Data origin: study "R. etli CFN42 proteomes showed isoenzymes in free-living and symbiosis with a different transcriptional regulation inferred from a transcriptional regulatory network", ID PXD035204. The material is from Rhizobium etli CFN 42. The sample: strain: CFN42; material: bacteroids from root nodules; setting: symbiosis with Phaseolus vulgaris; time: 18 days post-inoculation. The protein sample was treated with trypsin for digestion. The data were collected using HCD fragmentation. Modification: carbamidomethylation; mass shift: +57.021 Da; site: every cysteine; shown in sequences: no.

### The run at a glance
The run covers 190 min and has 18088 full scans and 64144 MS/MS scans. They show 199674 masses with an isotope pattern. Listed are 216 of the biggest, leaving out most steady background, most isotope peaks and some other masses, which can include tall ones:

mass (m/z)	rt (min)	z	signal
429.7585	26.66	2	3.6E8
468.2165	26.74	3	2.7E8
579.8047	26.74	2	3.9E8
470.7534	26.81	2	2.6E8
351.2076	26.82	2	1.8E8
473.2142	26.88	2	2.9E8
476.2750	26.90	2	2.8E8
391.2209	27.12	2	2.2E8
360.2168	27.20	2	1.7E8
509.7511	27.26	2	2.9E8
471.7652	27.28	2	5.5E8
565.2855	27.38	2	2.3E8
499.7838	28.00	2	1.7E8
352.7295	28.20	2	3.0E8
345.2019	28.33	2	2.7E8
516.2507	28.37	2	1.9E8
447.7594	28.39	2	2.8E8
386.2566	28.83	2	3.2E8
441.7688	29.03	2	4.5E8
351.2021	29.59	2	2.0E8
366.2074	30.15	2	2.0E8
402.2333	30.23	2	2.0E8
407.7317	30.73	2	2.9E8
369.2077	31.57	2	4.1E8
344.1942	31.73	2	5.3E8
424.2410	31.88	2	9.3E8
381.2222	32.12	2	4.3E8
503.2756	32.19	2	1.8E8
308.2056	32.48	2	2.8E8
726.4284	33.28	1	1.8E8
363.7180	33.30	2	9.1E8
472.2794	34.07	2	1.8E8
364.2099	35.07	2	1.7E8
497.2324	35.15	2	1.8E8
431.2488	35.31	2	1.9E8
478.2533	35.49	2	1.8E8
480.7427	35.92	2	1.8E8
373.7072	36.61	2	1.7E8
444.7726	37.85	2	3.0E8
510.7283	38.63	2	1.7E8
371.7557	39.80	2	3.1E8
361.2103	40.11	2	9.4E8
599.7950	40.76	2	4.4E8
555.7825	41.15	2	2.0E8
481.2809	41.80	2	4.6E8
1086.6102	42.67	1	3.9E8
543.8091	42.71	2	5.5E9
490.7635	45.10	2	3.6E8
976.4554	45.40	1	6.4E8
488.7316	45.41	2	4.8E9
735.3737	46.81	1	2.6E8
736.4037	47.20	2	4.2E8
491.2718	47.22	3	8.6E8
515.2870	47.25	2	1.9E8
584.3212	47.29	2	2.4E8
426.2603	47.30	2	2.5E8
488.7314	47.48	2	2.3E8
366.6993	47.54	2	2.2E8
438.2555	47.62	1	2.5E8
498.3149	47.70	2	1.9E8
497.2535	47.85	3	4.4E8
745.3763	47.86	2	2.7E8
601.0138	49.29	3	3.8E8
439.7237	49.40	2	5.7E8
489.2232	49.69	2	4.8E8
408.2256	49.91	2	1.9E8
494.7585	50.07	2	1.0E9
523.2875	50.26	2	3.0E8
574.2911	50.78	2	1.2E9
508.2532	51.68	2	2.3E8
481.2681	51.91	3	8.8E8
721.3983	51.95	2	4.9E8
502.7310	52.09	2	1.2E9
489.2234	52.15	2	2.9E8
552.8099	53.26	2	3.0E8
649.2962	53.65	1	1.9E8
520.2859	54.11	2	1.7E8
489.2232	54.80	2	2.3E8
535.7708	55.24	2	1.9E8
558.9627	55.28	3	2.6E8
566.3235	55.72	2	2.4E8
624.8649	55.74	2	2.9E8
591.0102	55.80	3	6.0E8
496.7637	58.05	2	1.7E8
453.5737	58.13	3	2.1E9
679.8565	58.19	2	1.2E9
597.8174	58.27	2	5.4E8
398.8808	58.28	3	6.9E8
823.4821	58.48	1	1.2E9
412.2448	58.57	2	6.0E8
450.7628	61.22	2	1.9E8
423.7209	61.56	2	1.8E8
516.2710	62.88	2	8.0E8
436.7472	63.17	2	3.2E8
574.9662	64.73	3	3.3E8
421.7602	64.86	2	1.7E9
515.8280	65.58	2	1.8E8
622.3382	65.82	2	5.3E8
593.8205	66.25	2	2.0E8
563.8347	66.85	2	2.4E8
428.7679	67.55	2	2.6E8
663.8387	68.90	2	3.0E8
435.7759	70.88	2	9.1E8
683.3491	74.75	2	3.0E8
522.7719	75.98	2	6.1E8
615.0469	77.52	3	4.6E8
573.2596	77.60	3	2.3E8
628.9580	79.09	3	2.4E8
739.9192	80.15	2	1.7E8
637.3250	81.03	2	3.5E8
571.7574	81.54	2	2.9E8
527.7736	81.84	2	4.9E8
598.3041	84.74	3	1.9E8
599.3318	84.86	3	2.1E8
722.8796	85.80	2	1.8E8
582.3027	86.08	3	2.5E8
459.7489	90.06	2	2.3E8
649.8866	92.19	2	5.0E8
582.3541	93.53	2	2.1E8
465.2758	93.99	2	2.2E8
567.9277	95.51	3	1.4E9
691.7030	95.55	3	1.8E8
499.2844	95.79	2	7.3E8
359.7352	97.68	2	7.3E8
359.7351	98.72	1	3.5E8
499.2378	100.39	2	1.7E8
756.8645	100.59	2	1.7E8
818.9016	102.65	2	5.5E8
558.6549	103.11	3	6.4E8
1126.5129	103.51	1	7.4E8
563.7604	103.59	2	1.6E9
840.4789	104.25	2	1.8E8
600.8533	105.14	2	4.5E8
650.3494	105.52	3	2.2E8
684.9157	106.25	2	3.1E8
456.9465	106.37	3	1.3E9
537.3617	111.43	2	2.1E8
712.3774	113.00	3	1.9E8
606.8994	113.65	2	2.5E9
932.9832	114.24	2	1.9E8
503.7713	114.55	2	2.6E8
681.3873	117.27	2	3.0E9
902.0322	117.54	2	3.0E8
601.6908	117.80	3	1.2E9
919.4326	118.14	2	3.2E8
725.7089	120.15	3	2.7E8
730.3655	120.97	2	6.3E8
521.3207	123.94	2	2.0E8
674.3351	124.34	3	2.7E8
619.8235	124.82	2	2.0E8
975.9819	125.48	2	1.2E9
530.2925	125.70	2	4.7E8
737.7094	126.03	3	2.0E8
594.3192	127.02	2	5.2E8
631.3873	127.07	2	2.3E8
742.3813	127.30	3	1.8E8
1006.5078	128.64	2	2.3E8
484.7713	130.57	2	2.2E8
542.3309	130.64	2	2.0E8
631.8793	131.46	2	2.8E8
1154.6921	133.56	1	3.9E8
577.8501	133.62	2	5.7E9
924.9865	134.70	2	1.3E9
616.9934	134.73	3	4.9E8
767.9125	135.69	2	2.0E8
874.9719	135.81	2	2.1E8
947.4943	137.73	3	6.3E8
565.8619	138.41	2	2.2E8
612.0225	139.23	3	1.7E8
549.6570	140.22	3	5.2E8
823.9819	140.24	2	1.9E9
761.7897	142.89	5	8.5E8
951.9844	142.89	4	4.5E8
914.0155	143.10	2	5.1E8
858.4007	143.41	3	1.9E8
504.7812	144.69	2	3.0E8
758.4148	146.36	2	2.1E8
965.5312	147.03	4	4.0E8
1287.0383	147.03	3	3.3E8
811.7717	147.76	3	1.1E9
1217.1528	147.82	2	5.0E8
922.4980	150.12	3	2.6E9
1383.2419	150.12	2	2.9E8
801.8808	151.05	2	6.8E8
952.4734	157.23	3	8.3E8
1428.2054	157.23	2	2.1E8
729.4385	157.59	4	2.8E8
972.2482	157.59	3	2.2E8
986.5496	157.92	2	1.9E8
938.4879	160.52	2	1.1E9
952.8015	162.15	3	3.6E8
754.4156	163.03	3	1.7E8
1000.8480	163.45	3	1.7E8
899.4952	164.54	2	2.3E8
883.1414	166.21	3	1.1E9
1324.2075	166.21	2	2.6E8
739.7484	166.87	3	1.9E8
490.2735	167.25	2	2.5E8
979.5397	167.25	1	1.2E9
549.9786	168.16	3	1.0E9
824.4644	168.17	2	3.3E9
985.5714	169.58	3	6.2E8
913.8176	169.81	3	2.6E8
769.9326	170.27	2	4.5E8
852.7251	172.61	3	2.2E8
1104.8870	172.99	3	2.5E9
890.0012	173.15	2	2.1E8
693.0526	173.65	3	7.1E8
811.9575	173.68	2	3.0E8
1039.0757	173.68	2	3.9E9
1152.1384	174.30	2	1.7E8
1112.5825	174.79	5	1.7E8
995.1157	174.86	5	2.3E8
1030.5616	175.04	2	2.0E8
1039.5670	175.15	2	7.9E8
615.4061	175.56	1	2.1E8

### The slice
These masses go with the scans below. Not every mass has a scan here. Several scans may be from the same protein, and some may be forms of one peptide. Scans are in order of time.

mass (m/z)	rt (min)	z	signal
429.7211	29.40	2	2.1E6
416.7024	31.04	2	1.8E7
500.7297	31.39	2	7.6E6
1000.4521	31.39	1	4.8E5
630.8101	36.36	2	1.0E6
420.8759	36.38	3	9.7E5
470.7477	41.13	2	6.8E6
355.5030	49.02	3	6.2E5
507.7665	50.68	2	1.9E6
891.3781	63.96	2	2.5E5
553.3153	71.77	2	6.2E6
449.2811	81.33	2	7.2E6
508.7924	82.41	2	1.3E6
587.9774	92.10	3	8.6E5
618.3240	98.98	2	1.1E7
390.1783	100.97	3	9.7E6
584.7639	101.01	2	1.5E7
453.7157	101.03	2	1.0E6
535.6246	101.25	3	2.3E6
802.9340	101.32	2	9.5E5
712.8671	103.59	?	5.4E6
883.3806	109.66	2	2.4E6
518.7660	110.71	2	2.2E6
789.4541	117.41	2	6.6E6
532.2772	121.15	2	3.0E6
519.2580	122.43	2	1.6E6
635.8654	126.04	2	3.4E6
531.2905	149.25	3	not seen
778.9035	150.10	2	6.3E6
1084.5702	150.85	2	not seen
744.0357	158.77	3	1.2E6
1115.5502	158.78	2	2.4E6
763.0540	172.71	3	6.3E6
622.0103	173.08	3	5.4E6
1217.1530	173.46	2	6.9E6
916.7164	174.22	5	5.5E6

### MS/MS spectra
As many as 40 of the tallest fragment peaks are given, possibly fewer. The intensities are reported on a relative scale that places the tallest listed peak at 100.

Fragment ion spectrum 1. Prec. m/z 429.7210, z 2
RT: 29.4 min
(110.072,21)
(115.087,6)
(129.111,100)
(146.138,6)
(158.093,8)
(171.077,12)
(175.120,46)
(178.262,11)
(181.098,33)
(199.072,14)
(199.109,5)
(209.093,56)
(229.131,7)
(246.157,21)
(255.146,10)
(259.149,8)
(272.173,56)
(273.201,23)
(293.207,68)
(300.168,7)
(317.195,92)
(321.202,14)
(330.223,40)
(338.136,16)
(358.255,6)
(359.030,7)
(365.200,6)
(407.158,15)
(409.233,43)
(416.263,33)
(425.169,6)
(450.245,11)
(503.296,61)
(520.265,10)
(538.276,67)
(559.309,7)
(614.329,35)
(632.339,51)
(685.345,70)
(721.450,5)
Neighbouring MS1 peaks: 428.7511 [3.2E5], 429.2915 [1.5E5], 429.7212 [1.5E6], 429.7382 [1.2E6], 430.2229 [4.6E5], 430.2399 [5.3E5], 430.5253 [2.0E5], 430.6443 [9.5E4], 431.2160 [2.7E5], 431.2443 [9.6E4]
Suggested sequence: EPESVAAR - confident
Protein: Hemolysin protein (tlyC, Q2KAZ4)
Peak labels: y1-NH3 (158.093) | y1 (175.120) | a2 (199.109) | b2-H2O (209.093) | y2-NH3 (229.131) | y2 (246.157) | y3-NH3 (300.168) | y3 (317.195) | b3-H2O (338.136) | y7^2 (365.200) | y4 (416.263) | b4-H2O (425.169) | y5 (503.296) | y6-H2O (614.329) | y6 (632.339)

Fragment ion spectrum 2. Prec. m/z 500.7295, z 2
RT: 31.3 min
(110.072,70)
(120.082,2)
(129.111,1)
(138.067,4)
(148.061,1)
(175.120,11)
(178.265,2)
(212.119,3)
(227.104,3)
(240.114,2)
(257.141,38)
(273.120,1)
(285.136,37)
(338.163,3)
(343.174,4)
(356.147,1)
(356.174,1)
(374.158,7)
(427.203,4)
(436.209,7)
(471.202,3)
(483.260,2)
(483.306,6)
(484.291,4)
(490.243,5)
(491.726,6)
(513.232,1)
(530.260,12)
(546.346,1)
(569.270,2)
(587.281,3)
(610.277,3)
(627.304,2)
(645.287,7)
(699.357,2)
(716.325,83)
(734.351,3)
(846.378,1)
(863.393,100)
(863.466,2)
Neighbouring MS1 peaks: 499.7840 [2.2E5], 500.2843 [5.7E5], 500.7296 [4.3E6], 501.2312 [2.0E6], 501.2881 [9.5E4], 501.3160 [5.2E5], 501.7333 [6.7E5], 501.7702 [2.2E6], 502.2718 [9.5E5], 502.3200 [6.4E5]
Suggested sequence: HFADRPEE - confident
Protein: Esterase/lipase/thioesterase family protein (RHE_CH01714, Q2K9H7)
Peak labels: immonium H (110.072) | immonium F (120.082) | y1 (148.061) | int PE (227.104) | a2 (257.141) | b2 (285.136) | b3-H2O (338.163) | int ADR (343.174) | y3-H2O (356.147) | b3 (356.174) | y3 (374.158) | b7^2 (427.203) | b4 (471.202) | int FADR (490.243) | precursor-H2O^2 (491.726) | y4-NH3 (513.232) | y4 (530.260) | b5-NH3 (610.277) | b5 (627.304) | y5 (645.287) | y6 (716.325) | y7 (863.393)

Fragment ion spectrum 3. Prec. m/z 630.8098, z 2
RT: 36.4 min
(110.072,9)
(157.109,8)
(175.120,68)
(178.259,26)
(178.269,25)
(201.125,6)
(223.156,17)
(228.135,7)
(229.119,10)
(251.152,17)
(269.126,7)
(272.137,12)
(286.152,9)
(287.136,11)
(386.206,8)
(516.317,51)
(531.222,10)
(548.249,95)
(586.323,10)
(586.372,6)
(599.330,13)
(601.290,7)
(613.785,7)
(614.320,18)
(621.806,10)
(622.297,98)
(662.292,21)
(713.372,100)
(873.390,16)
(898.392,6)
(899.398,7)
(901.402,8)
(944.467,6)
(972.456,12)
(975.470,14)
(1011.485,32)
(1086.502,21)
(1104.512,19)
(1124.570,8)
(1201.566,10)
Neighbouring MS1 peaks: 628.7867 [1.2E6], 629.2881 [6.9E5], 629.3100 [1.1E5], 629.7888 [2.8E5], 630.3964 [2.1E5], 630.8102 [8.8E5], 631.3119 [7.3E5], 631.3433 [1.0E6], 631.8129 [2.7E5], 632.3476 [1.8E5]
Suggested sequence: REFDNPNVNR - confident
Protein: Carboxylesterase protein (RHE_PD00086, Q8KL15)
Peak labels: y1-H2O (157.109) | y1 (175.120) | b2-NH3 (269.126) | y2-NH3 (272.137) | b2 (286.152) | b4-NH3 (531.222) | b4 (548.249) | y5 (599.330) | precursor-H2O^2 (621.806) | precursor-NH3^2 (622.297) | b5 (662.292) | y6 (713.372) | b7 (873.390) | a8 (944.467) | b8 (972.456) | y8 (975.470) | b9 (1086.502) | y9 (1104.512)

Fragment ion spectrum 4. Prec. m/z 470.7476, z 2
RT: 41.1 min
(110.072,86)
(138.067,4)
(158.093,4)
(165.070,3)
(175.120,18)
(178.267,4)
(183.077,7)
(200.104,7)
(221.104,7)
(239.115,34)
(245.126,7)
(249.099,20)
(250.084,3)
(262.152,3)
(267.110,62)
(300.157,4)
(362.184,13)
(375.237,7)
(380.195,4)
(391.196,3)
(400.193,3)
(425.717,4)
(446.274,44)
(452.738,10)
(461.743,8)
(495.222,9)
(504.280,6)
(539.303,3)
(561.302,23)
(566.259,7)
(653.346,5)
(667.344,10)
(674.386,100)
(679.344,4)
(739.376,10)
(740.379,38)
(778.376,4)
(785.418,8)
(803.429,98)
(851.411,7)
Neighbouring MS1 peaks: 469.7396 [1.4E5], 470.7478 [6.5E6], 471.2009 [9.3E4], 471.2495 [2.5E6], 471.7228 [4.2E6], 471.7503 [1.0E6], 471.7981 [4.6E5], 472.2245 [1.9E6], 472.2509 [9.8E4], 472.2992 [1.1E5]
Suggested sequence: HELDALSR - confident
Protein: Heat-inducible transcription repressor HrcA (hrcA, B3PZA3)
Peak labels: immonium H (110.072) | y1-NH3 (158.093) | y1 (175.120) | a2 (239.115) | y2-NH3 (245.126) | b2-H2O (249.099) | y2 (262.152) | b2 (267.110) | int LDA (300.157) | b3-H2O (362.184) | y3 (375.237) | b3 (380.195) | y4 (446.274) | precursor-H2O^2 (461.743) | b4 (495.222) | y5 (561.302) | b5 (566.259) | y6 (674.386) | b6 (679.344) | y7-H2O (785.418) | y7 (803.429)

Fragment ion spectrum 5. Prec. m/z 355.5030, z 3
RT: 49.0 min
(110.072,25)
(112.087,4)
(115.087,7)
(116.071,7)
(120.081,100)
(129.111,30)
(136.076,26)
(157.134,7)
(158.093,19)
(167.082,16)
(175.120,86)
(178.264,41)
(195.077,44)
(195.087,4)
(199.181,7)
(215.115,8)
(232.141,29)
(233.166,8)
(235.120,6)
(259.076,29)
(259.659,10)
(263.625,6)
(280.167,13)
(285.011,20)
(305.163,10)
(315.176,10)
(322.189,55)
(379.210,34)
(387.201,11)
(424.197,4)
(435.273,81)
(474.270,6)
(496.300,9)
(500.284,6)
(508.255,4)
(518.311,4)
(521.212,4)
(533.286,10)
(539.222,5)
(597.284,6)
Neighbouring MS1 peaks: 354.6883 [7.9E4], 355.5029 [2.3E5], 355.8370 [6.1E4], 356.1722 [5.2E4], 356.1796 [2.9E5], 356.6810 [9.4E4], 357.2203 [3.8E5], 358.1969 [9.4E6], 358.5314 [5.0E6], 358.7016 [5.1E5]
Suggested sequence: GEHGASFFGR - leaning
Protein: Probable fructokinase protein, Pfk family (RHE_PC00220, Q2K1R4), if the peptide is right
Peak labels: immonium H (110.072) | immonium R-NH3 (112.087) | immonium F (120.081) | y1-NH3 (158.093) | y1 (175.120) | y2-NH3 (215.115) | y2 (232.141) | y3 (379.210) | b6-H2O (521.212) | b6 (539.222)

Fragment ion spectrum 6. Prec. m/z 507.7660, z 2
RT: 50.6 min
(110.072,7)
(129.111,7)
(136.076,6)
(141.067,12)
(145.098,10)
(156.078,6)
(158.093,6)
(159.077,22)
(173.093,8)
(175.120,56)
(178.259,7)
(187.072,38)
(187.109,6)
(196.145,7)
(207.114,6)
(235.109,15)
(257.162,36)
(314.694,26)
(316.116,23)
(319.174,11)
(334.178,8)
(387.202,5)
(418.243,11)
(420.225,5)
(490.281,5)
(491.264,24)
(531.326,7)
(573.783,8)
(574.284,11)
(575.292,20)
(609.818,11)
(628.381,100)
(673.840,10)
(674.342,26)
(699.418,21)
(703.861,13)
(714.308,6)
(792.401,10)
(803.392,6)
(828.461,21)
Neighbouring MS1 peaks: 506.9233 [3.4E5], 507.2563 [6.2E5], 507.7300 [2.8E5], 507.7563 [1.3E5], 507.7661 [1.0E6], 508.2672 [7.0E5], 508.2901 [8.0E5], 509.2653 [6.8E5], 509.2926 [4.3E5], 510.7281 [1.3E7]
Suggested sequence: GEEAPLVSGR - confident
Protein: Probable oxidoreductase protein (RHE_CH02288, Q2K7W8)
Peak labels: y1-NH3 (158.093) | a2 (159.077) | y1 (175.120) | b2 (187.072) | int VS (187.109) | y5-H2O^2 (257.162) | y6^2 (314.694) | b3 (316.116) | y3 (319.174) | y4 (418.243) | y5 (531.326) | y6 (628.381) | y7 (699.418) | y8 (828.461)

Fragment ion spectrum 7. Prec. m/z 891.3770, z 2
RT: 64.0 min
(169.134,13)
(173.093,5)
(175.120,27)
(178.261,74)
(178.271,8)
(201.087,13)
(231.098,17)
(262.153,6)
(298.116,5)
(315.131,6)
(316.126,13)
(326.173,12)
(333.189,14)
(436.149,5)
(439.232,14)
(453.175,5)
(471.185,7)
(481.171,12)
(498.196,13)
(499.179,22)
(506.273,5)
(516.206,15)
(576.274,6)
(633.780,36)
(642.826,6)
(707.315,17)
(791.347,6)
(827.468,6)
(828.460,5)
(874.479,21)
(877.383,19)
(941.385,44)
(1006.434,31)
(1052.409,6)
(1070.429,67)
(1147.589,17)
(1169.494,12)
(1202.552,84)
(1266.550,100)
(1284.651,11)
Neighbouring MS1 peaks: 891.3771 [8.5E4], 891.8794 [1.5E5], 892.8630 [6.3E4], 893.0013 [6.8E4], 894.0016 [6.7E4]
Suggested sequence: AESGGNPVESM[+15.9949]MNEASR - fairly confident
Protein: Heat-inducible transcription repressor HrcA (hrcA, B3PZA3)
Peak labels: a2 (173.093) | y1 (175.120) | b2 (201.087) | y2 (262.153) | int NEA (315.131) | int SGGN (316.126) | int PVE (326.173) | y3 (333.189) | b6-H2O (498.196) | b6-NH3 (499.179) | b6 (516.206) | y5 (576.274) | y11^2 (633.780) | y6 (707.315) | y8-CH4SO (877.383) | y8 (941.385) | y9-CH4SO (1006.434) | y9-H2O (1052.409) | y9 (1070.429) | y10 (1169.494) | y11-CH4SO (1202.552) | y11 (1266.550)

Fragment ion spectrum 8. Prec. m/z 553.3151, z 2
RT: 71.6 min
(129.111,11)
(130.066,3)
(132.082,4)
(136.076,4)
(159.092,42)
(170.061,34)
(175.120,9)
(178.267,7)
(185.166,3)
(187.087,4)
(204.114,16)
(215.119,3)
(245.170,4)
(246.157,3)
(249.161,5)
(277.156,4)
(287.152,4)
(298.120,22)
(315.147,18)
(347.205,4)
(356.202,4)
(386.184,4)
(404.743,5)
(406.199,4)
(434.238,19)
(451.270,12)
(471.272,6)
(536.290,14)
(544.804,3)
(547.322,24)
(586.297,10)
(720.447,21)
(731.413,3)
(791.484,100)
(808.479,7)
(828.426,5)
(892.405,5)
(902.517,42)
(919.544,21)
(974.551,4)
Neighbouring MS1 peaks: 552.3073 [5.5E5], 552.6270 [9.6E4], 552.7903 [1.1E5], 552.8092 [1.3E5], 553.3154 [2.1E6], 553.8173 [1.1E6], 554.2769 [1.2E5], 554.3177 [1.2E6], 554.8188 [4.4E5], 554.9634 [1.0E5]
Suggested sequence: unknown

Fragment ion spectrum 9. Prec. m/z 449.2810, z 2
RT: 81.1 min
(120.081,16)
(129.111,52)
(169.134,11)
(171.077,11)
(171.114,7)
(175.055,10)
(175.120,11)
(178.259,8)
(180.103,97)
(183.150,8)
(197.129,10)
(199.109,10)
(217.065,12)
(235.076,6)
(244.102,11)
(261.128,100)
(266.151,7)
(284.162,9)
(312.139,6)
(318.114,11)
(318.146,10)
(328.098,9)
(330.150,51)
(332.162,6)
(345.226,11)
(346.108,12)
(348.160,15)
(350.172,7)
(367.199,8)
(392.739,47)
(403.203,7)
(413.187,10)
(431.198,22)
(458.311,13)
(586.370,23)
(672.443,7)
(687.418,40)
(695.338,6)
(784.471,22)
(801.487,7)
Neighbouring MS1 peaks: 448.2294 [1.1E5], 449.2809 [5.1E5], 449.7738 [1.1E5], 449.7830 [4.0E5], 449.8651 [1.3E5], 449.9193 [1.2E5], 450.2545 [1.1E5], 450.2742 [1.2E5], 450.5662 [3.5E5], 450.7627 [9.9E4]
Suggested sequence: LPTQIGLR - confident
Protein: Heat-inducible transcription repressor HrcA (hrcA, B3PZA3)
Peak labels: y1 (175.120) | a2 (183.150) | y3 (345.226) | y7^2 (392.739) | y4 (458.311) | y5 (586.370) | y6 (687.418) | y7 (784.471)

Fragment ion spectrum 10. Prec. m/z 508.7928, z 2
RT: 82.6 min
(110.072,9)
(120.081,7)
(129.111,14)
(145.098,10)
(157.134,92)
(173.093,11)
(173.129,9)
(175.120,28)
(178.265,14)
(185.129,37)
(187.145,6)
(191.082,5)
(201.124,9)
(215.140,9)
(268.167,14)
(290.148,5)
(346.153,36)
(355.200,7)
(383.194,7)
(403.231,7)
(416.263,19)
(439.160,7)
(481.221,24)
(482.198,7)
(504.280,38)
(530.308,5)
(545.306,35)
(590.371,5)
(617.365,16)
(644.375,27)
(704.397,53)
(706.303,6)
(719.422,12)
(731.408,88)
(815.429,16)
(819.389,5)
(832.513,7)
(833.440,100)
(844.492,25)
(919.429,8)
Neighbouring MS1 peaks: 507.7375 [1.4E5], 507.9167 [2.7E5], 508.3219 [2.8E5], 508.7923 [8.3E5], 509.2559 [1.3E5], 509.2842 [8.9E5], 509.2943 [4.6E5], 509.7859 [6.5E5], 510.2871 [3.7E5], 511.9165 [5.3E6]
Suggested sequence: ATISVEGALR - confident
Protein: Carboxylesterase protein (RHE_PD00086, Q8KL15)
Peak labels: a2 (145.098) | b2 (173.093) | y1 (175.120) | b3-H2O (268.167) | b4-H2O (355.200) | y4 (416.263) | y5 (545.306) | y6 (644.375) | y7 (731.408) | y8 (844.492)

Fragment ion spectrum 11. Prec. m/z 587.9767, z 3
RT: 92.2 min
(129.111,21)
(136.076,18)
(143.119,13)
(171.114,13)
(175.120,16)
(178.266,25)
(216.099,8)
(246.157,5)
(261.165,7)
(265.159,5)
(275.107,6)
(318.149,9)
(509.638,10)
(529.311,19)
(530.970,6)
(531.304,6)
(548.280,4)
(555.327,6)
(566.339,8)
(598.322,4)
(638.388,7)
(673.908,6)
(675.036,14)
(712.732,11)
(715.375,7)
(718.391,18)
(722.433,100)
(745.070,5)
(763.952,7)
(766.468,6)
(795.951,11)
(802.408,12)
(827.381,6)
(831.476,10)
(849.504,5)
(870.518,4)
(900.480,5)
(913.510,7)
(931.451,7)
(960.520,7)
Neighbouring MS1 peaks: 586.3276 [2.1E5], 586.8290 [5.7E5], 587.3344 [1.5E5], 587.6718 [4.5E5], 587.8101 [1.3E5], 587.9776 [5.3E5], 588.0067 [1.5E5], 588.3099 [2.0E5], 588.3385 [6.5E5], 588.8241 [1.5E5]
Suggested sequence: RIVEGYLESGEPLGSR - fairly confident
Protein: Heat-inducible transcription repressor HrcA (hrcA, B3PZA3)
Peak labels: immonium Y (136.076) | y1 (175.120) | y5^2 (265.159) | y5 (529.311) | b5 (555.327) | y7 (715.375) | b6 (718.391) | y8 (802.408) | b7 (831.476) | y9 (931.451) | b8 (960.520)

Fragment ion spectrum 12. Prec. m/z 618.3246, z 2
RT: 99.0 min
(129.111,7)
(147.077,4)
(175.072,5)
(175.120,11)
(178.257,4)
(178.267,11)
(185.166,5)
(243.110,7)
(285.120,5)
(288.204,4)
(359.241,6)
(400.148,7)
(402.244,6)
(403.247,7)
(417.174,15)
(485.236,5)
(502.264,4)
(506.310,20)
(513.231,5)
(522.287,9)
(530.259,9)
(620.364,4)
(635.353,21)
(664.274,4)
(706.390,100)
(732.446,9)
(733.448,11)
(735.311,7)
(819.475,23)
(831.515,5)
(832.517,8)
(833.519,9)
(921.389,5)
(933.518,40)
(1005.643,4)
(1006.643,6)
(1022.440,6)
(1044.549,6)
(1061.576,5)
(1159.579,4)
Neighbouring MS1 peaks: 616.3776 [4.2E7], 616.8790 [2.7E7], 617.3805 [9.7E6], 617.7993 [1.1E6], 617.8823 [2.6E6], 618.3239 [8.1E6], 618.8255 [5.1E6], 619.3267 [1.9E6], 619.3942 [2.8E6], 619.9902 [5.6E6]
Suggested sequence: SSQNIAEFAIR - confident
Protein: Esterase/lipase/thioesterase family protein (RHE_CH01714, Q2K9H7)
Peak labels: a2 (147.077) | b2 (175.072) | y1 (175.120) | int QN (243.110) | b3-H2O (285.120) | y2 (288.204) | y3 (359.241) | b4-NH3 (400.148) | b4 (417.174) | a5 (502.264) | y4 (506.310) | b5-NH3 (513.231) | y9-H2O^2 (522.287) | b5 (530.259) | y5 (635.353) | y6 (706.390) | y7 (819.475) | y8 (933.518) | y9-NH3 (1044.549) | y9 (1061.576)

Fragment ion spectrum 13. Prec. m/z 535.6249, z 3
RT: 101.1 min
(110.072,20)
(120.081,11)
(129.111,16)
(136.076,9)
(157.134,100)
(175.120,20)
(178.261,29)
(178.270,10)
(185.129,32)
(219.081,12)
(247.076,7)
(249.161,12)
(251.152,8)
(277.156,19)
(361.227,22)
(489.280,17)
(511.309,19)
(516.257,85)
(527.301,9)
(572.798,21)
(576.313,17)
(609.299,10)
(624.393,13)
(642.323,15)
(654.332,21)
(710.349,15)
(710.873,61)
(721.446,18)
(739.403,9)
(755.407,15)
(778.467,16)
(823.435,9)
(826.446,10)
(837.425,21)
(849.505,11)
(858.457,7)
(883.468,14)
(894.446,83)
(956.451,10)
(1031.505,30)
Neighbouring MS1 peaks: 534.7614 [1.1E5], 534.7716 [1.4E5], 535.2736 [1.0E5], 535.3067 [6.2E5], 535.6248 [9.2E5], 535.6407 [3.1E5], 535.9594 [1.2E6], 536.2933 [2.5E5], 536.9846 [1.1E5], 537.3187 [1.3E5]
Suggested sequence: AILYIHGGGFSGGSIR - confident
Protein: Esterase/lipase/thioesterase family protein (RHE_CH01714, Q2K9H7)
Peak labels: immonium H (110.072) | immonium F (120.081) | immonium Y (136.076) | a2 (157.134) | y1 (175.120) | b2 (185.129) | int LY-CO (249.161) | int IH (251.152) | int LY (277.156) | y5 (489.280) | y11^2 (516.257) | int LYIH (527.301) | y12^2 (572.798) | y6 (576.313) | y13^2 (654.332) | y14^2 (710.873) | y9 (837.425) | y10 (894.446) | y11 (1031.505)

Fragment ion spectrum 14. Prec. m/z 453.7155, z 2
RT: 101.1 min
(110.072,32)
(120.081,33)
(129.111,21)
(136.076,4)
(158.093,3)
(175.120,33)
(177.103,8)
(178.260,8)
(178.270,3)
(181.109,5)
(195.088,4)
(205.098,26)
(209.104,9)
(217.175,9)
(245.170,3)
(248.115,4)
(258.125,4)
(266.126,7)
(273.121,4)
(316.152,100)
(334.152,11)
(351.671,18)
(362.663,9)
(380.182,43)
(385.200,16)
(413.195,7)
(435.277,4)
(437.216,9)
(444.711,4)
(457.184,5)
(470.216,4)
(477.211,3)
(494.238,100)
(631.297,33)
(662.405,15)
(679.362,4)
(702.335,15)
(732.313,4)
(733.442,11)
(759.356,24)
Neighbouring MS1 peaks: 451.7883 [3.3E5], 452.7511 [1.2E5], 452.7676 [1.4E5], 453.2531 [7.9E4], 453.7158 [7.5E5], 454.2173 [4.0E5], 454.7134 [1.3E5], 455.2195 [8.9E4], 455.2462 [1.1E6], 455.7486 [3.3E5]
Suggested sequence: FGAHGFDR - confident
Protein: 6-phosphogluconate dehydrogenase, decarboxylating (gnd, Q2K7E1)
Peak labels: immonium H (110.072) | immonium F (120.081) | y1-NH3 (158.093) | y1 (175.120) | a2 (177.103) | int AH-CO (181.109) | int HG (195.088) | b2 (205.098) | int AH (209.104) | b3-H2O (258.125) | int GAH (266.126) | y2-NH3 (273.121) | y5^2 (316.152) | y6^2 (351.671) | y7^2 (380.182) | a4 (385.200) | b4 (413.195) | y3 (437.216) | precursor-H2O^2 (444.711) | int HGFD (457.184) | b5 (470.216) | y4-NH3 (477.211) | y4 (494.238) | y5 (631.297) | y6 (702.335) | b7 (732.313) | y7 (759.356)

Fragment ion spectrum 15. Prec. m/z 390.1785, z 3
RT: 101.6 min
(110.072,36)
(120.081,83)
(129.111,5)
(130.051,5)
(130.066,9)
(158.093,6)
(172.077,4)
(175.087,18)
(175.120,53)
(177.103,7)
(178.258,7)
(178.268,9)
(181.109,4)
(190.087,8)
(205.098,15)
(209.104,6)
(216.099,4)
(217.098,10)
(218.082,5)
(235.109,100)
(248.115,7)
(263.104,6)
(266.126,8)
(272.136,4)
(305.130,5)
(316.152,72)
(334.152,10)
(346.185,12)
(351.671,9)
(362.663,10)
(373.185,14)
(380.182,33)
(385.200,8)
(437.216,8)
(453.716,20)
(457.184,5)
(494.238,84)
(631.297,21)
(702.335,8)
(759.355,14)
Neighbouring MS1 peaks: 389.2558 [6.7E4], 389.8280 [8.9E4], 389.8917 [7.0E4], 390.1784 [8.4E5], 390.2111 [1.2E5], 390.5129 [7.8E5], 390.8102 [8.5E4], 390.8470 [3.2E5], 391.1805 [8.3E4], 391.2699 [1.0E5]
Compared with scan 14, this peptide measures about 262.10 Da heavier. Recurring here: scan 14's y3, y4, y5, y5^2, y6, y6^2, y7 and y7^2.
Suggested sequence: DFFGAHGFDR - confident
Protein: 6-phosphogluconate dehydrogenase, decarboxylating (gnd, Q2K7E1)
Peak labels: immonium H (110.072) | immonium F (120.081) | y1-NH3 (158.093) | y1 (175.120) | int FG-CO (177.103) | int AH-CO (181.109) | int FG (205.098) | int AH (209.104) | a2 (235.109) | b2 (263.104) | int GAH (266.126) | y2-H2O (272.136) | y5^2 (316.152) | y6^2 (351.671) | y7^2 (380.182) | y3 (437.216) | y8^2 (453.716) | int HGFD (457.184) | y4 (494.238) | y5 (631.297) | y6 (702.335) | y7 (759.355)

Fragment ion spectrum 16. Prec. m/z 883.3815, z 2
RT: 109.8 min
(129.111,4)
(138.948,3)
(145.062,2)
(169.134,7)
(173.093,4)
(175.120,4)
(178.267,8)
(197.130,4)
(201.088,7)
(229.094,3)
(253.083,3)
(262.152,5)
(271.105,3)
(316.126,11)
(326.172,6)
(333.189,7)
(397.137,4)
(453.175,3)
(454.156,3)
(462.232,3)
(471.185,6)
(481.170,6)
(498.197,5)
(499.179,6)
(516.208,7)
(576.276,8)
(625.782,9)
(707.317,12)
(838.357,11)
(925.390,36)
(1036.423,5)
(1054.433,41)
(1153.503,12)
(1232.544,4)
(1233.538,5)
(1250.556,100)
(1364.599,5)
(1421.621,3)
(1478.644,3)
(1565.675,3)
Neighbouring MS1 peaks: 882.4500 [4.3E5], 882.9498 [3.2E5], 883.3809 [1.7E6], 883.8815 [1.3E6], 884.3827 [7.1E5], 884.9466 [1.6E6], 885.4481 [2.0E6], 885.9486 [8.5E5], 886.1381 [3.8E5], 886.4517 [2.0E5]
Relative to scan 7, the neutral mass is about 15.99 Da lighter. The peaks in common include that scan's b2, b6, y1, y2, y3, y5 and y6. Shifted by that mass, divided by the ion's charge: that scan's y8 to 925.390, y9 to 1054.433, y10 to 1153.503, y11 to 1250.556, y11^2 to 625.782.
Suggested sequence: AESGGNPVESMMNEASR - confident
Protein: Heat-inducible transcription repressor HrcA (hrcA, B3PZA3)
Peak labels: int SG (145.062) | int PV-CO (169.134) | a2 (173.093) | y1 (175.120) | int PV (197.130) | b2 (201.088) | int GGN (229.094) | y2 (262.152) | int SGGN (316.126) | int PVE (326.172) | y3 (333.189) | y4 (462.232) | b6-H2O (498.197) | b6-NH3 (499.179) | b6 (516.208) | y5 (576.276) | y11^2 (625.782) | y6 (707.317) | y7 (838.357) | y8 (925.390) | y9-H2O (1036.423) | y9 (1054.433) | y10 (1153.503) | y11-H2O (1232.544) | y11-NH3 (1233.538) | y11 (1250.556) | y12 (1364.599) | y13 (1421.621) | y14 (1478.644) | y15 (1565.675)

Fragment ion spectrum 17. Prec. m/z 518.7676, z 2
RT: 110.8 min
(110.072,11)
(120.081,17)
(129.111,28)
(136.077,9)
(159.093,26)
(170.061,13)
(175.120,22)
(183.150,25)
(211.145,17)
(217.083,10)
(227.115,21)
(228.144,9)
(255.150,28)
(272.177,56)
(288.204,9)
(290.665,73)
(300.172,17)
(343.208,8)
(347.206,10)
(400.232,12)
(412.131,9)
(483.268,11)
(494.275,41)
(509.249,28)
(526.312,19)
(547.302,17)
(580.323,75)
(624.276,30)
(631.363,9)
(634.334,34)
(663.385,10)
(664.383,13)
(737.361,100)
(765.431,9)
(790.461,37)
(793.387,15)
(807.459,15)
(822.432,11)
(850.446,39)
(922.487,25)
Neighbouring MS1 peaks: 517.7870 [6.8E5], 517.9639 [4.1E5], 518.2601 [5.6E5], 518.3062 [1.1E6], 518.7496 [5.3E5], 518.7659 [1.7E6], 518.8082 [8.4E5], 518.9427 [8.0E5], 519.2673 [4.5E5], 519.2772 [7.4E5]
Suggested sequence: WLLDNGYR - fairly confident
Protein: Esterase/lipase/thioesterase family protein (RHE_CH01714, Q2K9H7)
Peak labels: immonium Y (136.077) | immonium W (159.093) | y1 (175.120) | a2 (272.177) | b2 (300.172) | y4 (509.249) | y5 (624.276) | y6 (737.361) | y7 (850.446)

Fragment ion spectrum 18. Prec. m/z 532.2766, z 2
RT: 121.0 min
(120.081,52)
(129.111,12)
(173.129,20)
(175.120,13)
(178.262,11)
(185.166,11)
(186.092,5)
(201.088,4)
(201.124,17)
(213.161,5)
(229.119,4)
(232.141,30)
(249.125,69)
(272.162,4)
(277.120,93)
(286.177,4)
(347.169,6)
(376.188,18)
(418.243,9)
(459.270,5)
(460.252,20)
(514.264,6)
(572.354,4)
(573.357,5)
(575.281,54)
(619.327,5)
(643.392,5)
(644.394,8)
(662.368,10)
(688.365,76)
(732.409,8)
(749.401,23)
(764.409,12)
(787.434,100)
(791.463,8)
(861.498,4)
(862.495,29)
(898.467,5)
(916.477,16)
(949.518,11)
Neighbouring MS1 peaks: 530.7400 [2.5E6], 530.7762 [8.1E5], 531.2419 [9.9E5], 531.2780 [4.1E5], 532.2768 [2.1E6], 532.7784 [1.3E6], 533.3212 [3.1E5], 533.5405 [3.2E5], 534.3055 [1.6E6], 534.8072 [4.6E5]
Suggested sequence: FEVIDLDGR - confident
Protein: Hemolysin protein (tlyC, Q2KAZ4)
Peak labels: immonium F (120.081) | y1 (175.120) | int VI-CO (185.166) | int VI (213.161) | int EV (229.119) | y2 (232.141) | a2 (249.125) | b2 (277.120) | y3 (347.169) | b3 (376.188) | y4 (460.252) | y5 (575.281) | y6 (688.365) | y7 (787.434) | y8-H2O (898.467) | y8 (916.477)
Probable co-eluting peptide: SIAFALVAGGR, charge 2, m/z 531.31; its peaks: b2 (201.124) | b3 (272.162) | y5 (459.270) | y6 (572.354) | y7 (643.392) | y9 (861.498)

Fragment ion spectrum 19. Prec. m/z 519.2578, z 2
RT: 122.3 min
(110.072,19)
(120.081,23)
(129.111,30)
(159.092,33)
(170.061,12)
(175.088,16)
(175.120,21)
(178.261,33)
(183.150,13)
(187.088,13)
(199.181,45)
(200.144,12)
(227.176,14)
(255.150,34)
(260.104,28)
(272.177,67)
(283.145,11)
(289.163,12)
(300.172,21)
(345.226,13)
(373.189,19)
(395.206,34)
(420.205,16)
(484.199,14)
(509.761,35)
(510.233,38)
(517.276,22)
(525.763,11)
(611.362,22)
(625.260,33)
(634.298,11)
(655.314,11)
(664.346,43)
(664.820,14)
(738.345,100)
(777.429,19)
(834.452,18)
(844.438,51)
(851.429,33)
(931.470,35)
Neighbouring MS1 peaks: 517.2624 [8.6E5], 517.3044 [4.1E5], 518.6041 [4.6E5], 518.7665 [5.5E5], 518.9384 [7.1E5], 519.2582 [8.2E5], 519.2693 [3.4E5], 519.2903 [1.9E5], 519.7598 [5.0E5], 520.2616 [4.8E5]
Relative to scan 17, the neutral mass is about 0.98 Da heavier. Shared peaks include scan 17's b2 and y1. Shifted by that mass: scan 17's y4 to 510.233, y5 to 625.260, y6 to 738.345, y7 to 851.429.
Suggested sequence: WLLDN[+0.9840]GYR - confident
Protein: Esterase/lipase/thioesterase family protein (RHE_CH01714, Q2K9H7)
Peak labels: immonium W (159.092) | y1 (175.120) | a2 (272.177) | b2 (300.172) | y3 (395.206) | y4 (510.233) | y5 (625.260) | y6 (738.345) | y7 (851.429)

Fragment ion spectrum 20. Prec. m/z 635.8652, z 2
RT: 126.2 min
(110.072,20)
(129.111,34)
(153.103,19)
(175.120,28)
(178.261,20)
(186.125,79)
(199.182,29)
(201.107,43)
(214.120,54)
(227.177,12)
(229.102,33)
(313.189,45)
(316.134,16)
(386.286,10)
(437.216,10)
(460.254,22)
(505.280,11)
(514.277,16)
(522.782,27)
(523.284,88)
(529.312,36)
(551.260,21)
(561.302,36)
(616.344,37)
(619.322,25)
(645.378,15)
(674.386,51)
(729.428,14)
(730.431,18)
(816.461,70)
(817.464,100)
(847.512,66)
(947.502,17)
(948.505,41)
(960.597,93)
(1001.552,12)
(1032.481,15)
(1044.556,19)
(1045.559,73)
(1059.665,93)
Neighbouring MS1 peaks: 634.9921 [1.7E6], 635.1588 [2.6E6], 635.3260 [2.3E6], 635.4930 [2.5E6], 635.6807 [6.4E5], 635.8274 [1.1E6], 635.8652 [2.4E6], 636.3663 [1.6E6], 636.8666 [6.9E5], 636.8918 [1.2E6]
Suggested sequence: LLPMSLSPASVR - confident
Protein: Heat-inducible transcription repressor HrcA (hrcA, B3PZA3)
Peak labels: y1 (175.120) | a2 (199.182) | b2 (227.177) | y10^2 (522.782) | y5 (529.312) | y6 (616.344) | y7 (729.428) | y8 (816.461) | y9 (947.502) | y10 (1044.556)

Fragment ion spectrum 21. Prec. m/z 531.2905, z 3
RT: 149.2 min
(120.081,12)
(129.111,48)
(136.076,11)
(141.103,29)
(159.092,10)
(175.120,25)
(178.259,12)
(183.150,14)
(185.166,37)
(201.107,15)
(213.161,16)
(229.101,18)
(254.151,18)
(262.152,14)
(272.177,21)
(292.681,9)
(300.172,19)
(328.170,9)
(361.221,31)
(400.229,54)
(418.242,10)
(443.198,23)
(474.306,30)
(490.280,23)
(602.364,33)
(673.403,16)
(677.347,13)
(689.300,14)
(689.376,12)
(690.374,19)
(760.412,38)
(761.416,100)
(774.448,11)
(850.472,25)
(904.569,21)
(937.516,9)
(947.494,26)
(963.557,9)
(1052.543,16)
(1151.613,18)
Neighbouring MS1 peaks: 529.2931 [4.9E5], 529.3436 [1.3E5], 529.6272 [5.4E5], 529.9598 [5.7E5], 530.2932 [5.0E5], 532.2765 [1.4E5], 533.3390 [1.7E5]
Suggested sequence: IVPMVDYTAQLVSR - confident
Protein: Heat-inducible transcription repressor HrcA (hrcA, B3PZA3)
Peak labels: immonium Y (136.076) | y1 (175.120) | a2 (185.166) | b2 (213.161) | y2 (262.152) | y5-H2O^2 (292.681) | int VPM (328.170) | y3 (361.221) | int PMVD (443.198) | y4 (474.306) | y5 (602.364) | y6 (673.403) | y7 (774.448) | y8 (937.516) | y9 (1052.543) | y10 (1151.613)

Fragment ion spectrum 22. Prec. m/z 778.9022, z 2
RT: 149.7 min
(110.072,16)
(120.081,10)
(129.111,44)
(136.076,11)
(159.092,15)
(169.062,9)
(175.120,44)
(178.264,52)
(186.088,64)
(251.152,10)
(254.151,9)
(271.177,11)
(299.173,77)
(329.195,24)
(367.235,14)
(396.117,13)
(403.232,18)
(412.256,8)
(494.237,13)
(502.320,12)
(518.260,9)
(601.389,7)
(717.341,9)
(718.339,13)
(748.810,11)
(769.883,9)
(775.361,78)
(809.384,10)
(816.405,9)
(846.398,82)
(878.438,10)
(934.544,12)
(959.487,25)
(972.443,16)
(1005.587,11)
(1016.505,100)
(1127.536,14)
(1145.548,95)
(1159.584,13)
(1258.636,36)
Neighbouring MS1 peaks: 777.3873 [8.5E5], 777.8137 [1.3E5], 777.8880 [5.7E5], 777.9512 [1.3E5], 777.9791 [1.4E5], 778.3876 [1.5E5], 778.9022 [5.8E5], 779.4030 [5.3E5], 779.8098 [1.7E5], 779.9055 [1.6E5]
Suggested sequence: ANLLEGLAGAEDLDR - confident
Protein: a variant or close relative of Heat-inducible transcription repressor HrcA (hrcA, B3PZA3)
Peak labels: b2-NH3 (169.062) | y1 (175.120) | b2 (186.088) | a3 (271.177) | b3 (299.173) | y3 (403.232) | b4 (412.256) | y4 (518.260) | y6 (718.339) | y7 (775.361) | y8 (846.398) | y9 (959.487) | y10 (1016.505) | y11-H2O (1127.536) | y11 (1145.548) | y12 (1258.636)

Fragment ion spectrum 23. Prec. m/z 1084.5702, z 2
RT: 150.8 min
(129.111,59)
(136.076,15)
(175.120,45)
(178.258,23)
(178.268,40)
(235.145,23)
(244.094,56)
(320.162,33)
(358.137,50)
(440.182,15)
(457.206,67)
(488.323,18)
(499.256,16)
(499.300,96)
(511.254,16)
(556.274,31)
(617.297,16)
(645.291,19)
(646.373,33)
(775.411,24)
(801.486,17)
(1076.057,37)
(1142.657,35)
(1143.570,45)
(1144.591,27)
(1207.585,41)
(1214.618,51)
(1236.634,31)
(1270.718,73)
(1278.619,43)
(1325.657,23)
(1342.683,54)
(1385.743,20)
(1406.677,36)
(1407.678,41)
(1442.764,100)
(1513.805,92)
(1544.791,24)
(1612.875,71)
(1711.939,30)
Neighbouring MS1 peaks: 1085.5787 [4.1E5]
Suggested sequence: NENVVVAGDGAGGNIALETVLR - confident
Protein: Esterase/lipase/thioesterase family protein (RHE_CH01714, Q2K9H7)
Peak labels: y1 (175.120) | b2 (244.094) | b3 (358.137) | b4-NH3 (440.182) | b4 (457.206) | y4 (488.323) | b5 (556.274) | y7 (801.486) | precursor-NH3^2 (1076.057) | y11 (1142.657) | y13 (1270.718) | y14 (1385.743) | y15 (1442.764) | y16 (1513.805) | y17 (1612.875) | y18 (1711.939)

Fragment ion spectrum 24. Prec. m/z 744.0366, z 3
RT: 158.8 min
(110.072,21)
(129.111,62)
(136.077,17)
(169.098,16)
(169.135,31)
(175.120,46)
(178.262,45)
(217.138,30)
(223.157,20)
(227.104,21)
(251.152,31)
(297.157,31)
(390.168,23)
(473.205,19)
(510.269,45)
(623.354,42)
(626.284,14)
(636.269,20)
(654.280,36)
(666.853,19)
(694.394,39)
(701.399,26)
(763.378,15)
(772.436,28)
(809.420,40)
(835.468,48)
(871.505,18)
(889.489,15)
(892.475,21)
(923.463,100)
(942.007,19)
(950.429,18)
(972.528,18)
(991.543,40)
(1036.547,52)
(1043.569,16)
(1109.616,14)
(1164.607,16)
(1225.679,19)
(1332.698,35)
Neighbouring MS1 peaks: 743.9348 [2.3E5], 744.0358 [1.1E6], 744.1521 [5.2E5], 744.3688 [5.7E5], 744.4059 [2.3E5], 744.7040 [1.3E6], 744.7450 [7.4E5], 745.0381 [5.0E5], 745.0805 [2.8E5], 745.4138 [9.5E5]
Suggested sequence: LMPEYTYPAQINDALTAYR - confident
Protein: Esterase/lipase/thioesterase family protein (RHE_CH01714, Q2K9H7)
Peak labels: immonium Y (136.077) | int PA (169.098) | y1 (175.120) | a2 (217.138) | int PE (227.104) | int PAQ (297.157) | int PEY (390.168) | y4 (510.269) | y5 (623.354) | int PEYTY (654.280) | y12^2 (666.853) | y6 (694.394) | y7 (809.420) | y8 (923.463) | y9 (1036.547) | y10 (1164.607) | y12 (1332.698)

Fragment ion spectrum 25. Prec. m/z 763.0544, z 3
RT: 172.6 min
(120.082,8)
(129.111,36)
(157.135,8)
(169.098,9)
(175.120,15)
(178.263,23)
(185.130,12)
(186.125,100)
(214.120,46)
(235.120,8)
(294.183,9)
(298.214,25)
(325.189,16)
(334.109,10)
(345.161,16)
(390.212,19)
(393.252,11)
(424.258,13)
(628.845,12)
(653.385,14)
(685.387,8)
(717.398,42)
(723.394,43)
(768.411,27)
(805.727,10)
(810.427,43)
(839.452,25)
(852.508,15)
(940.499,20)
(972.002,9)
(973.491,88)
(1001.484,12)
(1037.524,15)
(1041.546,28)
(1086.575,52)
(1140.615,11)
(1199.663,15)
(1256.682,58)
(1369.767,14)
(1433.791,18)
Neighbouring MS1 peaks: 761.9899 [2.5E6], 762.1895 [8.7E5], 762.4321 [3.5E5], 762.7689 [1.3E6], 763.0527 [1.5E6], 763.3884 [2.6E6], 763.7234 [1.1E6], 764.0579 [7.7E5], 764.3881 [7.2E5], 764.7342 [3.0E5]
Suggested sequence: NVMSDLEELGLIYSPHVSAGR - confident
Protein: a variant or close relative of Heat-inducible transcription repressor HrcA (hrcA, B3PZA3)
Peak labels: y1 (175.120) | a2 (186.125) | b2 (214.120) | int PH (235.120) | int MSD (334.109) | b3 (345.161) | y4 (390.212) | y12^2 (628.845) | y13^2 (685.387) | y7 (723.394) | y8 (810.427) | y18^2 (972.002) | y9 (973.491) | y19^2 (1037.524) | y10 (1086.575) | y11 (1199.663) | y12 (1256.682) | y13 (1369.767)

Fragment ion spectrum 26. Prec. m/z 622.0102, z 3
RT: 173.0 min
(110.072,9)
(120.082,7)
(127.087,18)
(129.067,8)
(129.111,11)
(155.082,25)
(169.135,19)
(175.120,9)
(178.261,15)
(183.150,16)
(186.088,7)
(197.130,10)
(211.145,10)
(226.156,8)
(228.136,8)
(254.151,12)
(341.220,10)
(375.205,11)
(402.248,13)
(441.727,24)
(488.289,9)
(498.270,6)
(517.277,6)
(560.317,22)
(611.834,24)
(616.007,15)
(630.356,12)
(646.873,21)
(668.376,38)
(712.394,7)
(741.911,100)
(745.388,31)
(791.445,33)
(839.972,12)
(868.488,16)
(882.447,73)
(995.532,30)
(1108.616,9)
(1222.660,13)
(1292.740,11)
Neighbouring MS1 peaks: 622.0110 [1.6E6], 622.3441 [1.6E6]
Suggested sequence: GAGPVFLNLIHDIDNLR - confident
Protein: Probable oxidoreductase protein (RHE_CH02288, Q2K7W8)
Peak labels: immonium H (110.072) | immonium F (120.082) | int GP-CO (127.087) | b2 (129.067) | int GP (155.082) | int PV-CO (169.135) | y1 (175.120) | b3 (186.088) | int PV (197.130) | int LN (228.136) | int GPV (254.151) | int LNL (341.220) | int FLN (375.205) | y3 (402.248) | y7^2 (441.727) | int FLNL (488.289) | y8^2 (498.270) | y4 (517.277) | b11^2 (560.317) | y10^2 (611.834) | precursor-H2O^3 (616.007) | y5 (630.356) | y11^2 (668.376) | y12^2 (741.911) | y6 (745.388) | y13^2 (791.445) | y14^2 (839.972) | y15^2 (868.488) | y7 (882.447) | y8 (995.532) | y9 (1108.616) | y10 (1222.660)

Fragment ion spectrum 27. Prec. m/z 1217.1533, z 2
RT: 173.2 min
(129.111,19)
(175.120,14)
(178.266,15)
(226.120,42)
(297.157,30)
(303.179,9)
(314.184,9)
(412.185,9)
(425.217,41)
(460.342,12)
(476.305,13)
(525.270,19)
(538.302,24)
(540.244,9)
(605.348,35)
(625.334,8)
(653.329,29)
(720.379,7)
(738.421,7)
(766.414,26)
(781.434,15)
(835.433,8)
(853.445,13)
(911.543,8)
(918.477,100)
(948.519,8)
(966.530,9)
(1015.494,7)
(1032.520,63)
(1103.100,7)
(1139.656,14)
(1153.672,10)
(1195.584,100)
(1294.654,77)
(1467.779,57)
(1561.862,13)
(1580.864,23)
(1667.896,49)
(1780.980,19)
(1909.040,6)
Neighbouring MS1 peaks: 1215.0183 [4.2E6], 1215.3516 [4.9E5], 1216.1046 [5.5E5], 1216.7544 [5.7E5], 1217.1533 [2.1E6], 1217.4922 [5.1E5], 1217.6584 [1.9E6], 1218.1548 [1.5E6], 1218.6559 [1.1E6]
Suggested sequence: unidentified

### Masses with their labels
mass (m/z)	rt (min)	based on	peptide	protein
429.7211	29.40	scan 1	EPESVAAR	tlyC
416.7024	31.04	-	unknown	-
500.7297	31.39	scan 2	HFADRPEE	Esterase/lipase/thioesterase family protein (Q2K9H7)
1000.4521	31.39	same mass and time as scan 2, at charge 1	HFADRPEE	Esterase/lipase/thioesterase family protein (Q2K9H7)
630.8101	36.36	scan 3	REFDNPNVNR	Carboxylesterase protein (Q8KL15)
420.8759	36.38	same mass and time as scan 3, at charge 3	REFDNPNVNR	Carboxylesterase protein (Q8KL15)
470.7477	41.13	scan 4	HELDALSR	hrcA
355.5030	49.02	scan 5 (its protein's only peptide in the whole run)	GEHGASFFGR (uncertain)	Probable fructokinase protein, Pfk family (Q2K1R4), if the peptide is right (rests on one peptide)
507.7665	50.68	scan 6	GEEAPLVSGR	Probable oxidoreductase protein (Q2K7W8)
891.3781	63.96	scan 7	AESGGNPVESM[+15.9949]MNEASR	hrcA
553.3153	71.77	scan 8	unknown	-
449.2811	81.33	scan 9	LPTQIGLR	hrcA
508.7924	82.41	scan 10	ATISVEGALR	Carboxylesterase protein (Q8KL15)
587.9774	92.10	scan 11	RIVEGYLESGEPLGSR	hrcA
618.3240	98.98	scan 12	SSQNIAEFAIR	Esterase/lipase/thioesterase family protein (Q2K9H7)
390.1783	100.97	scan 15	DFFGAHGFDR	gnd
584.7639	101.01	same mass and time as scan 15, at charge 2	DFFGAHGFDR	gnd
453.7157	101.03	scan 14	FGAHGFDR	gnd
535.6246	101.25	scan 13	AILYIHGGGFSGGSIR	Esterase/lipase/thioesterase family protein (Q2K9H7)
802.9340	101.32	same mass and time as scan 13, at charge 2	AILYIHGGGFSGGSIR	Esterase/lipase/thioesterase family protein (Q2K9H7)
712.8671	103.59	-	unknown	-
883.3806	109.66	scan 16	AESGGNPVESMMNEASR	hrcA
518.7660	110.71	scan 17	WLLDNGYR	Esterase/lipase/thioesterase family protein (Q2K9H7)
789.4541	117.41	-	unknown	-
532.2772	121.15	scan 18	FEVIDLDGR	tlyC
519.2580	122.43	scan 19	WLLDN[+0.9840]GYR	Esterase/lipase/thioesterase family protein (Q2K9H7)
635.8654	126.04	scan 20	LLPMSLSPASVR	hrcA
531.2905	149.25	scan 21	IVPMVDYTAQLVSR	hrcA
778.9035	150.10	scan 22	ANLLEGLAGAEDLDR	a variant or close relative of hrcA
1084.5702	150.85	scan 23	NENVVVAGDGAGGNIALETVLR	Esterase/lipase/thioesterase family protein (Q2K9H7)
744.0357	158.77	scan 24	LMPEYTYPAQINDALTAYR	Esterase/lipase/thioesterase family protein (Q2K9H7)
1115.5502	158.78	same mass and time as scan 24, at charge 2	LMPEYTYPAQINDALTAYR	Esterase/lipase/thioesterase family protein (Q2K9H7)
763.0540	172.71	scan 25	NVMSDLEELGLIYSPHVSAGR	a variant or close relative of hrcA
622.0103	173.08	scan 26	GAGPVFLNLIHDIDNLR	Probable oxidoreductase protein (Q2K7W8)
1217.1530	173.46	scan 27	unknown	-
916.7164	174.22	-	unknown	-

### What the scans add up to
- Scans 1 and 18: 2 peptides of Hemolysin protein (tlyC, Q2KAZ4). These scans cover residues 129-136 and 406-414 of its 426 residues.
- Scans 2, 12, 13, 17, 19, 23 and 24: 6 peptides of Esterase/lipase/thioesterase family protein (RHE_CH01714, Q2K9H7). These scans cover residues 115-130, 154-202 and 329-347 of its 347 residues.
- Scans 3 and 10: 2 peptides of Carboxylesterase protein (RHE_PD00086, Q8KL15). These scans cover residues 134-143 and 158-167 of its 298 residues.
- Scans 4, 7, 9, 11, 16, 20, 21, 22 and 25: 8 peptides of Heat-inducible transcription repressor HrcA (hrcA, B3PZA3) or of its close relatives.
- Scans 6 and 26: 2 peptides of Probable oxidoreductase protein (RHE_CH02288, Q2K7W8). These scans cover residues 170-186 and 311-320 of its 345 residues.
- Scans 14 and 15: 2 peptides of 6-phosphogluconate dehydrogenase, decarboxylating (gnd, Q2K7E1). These scans cover residues 456-465 of its 483 residues.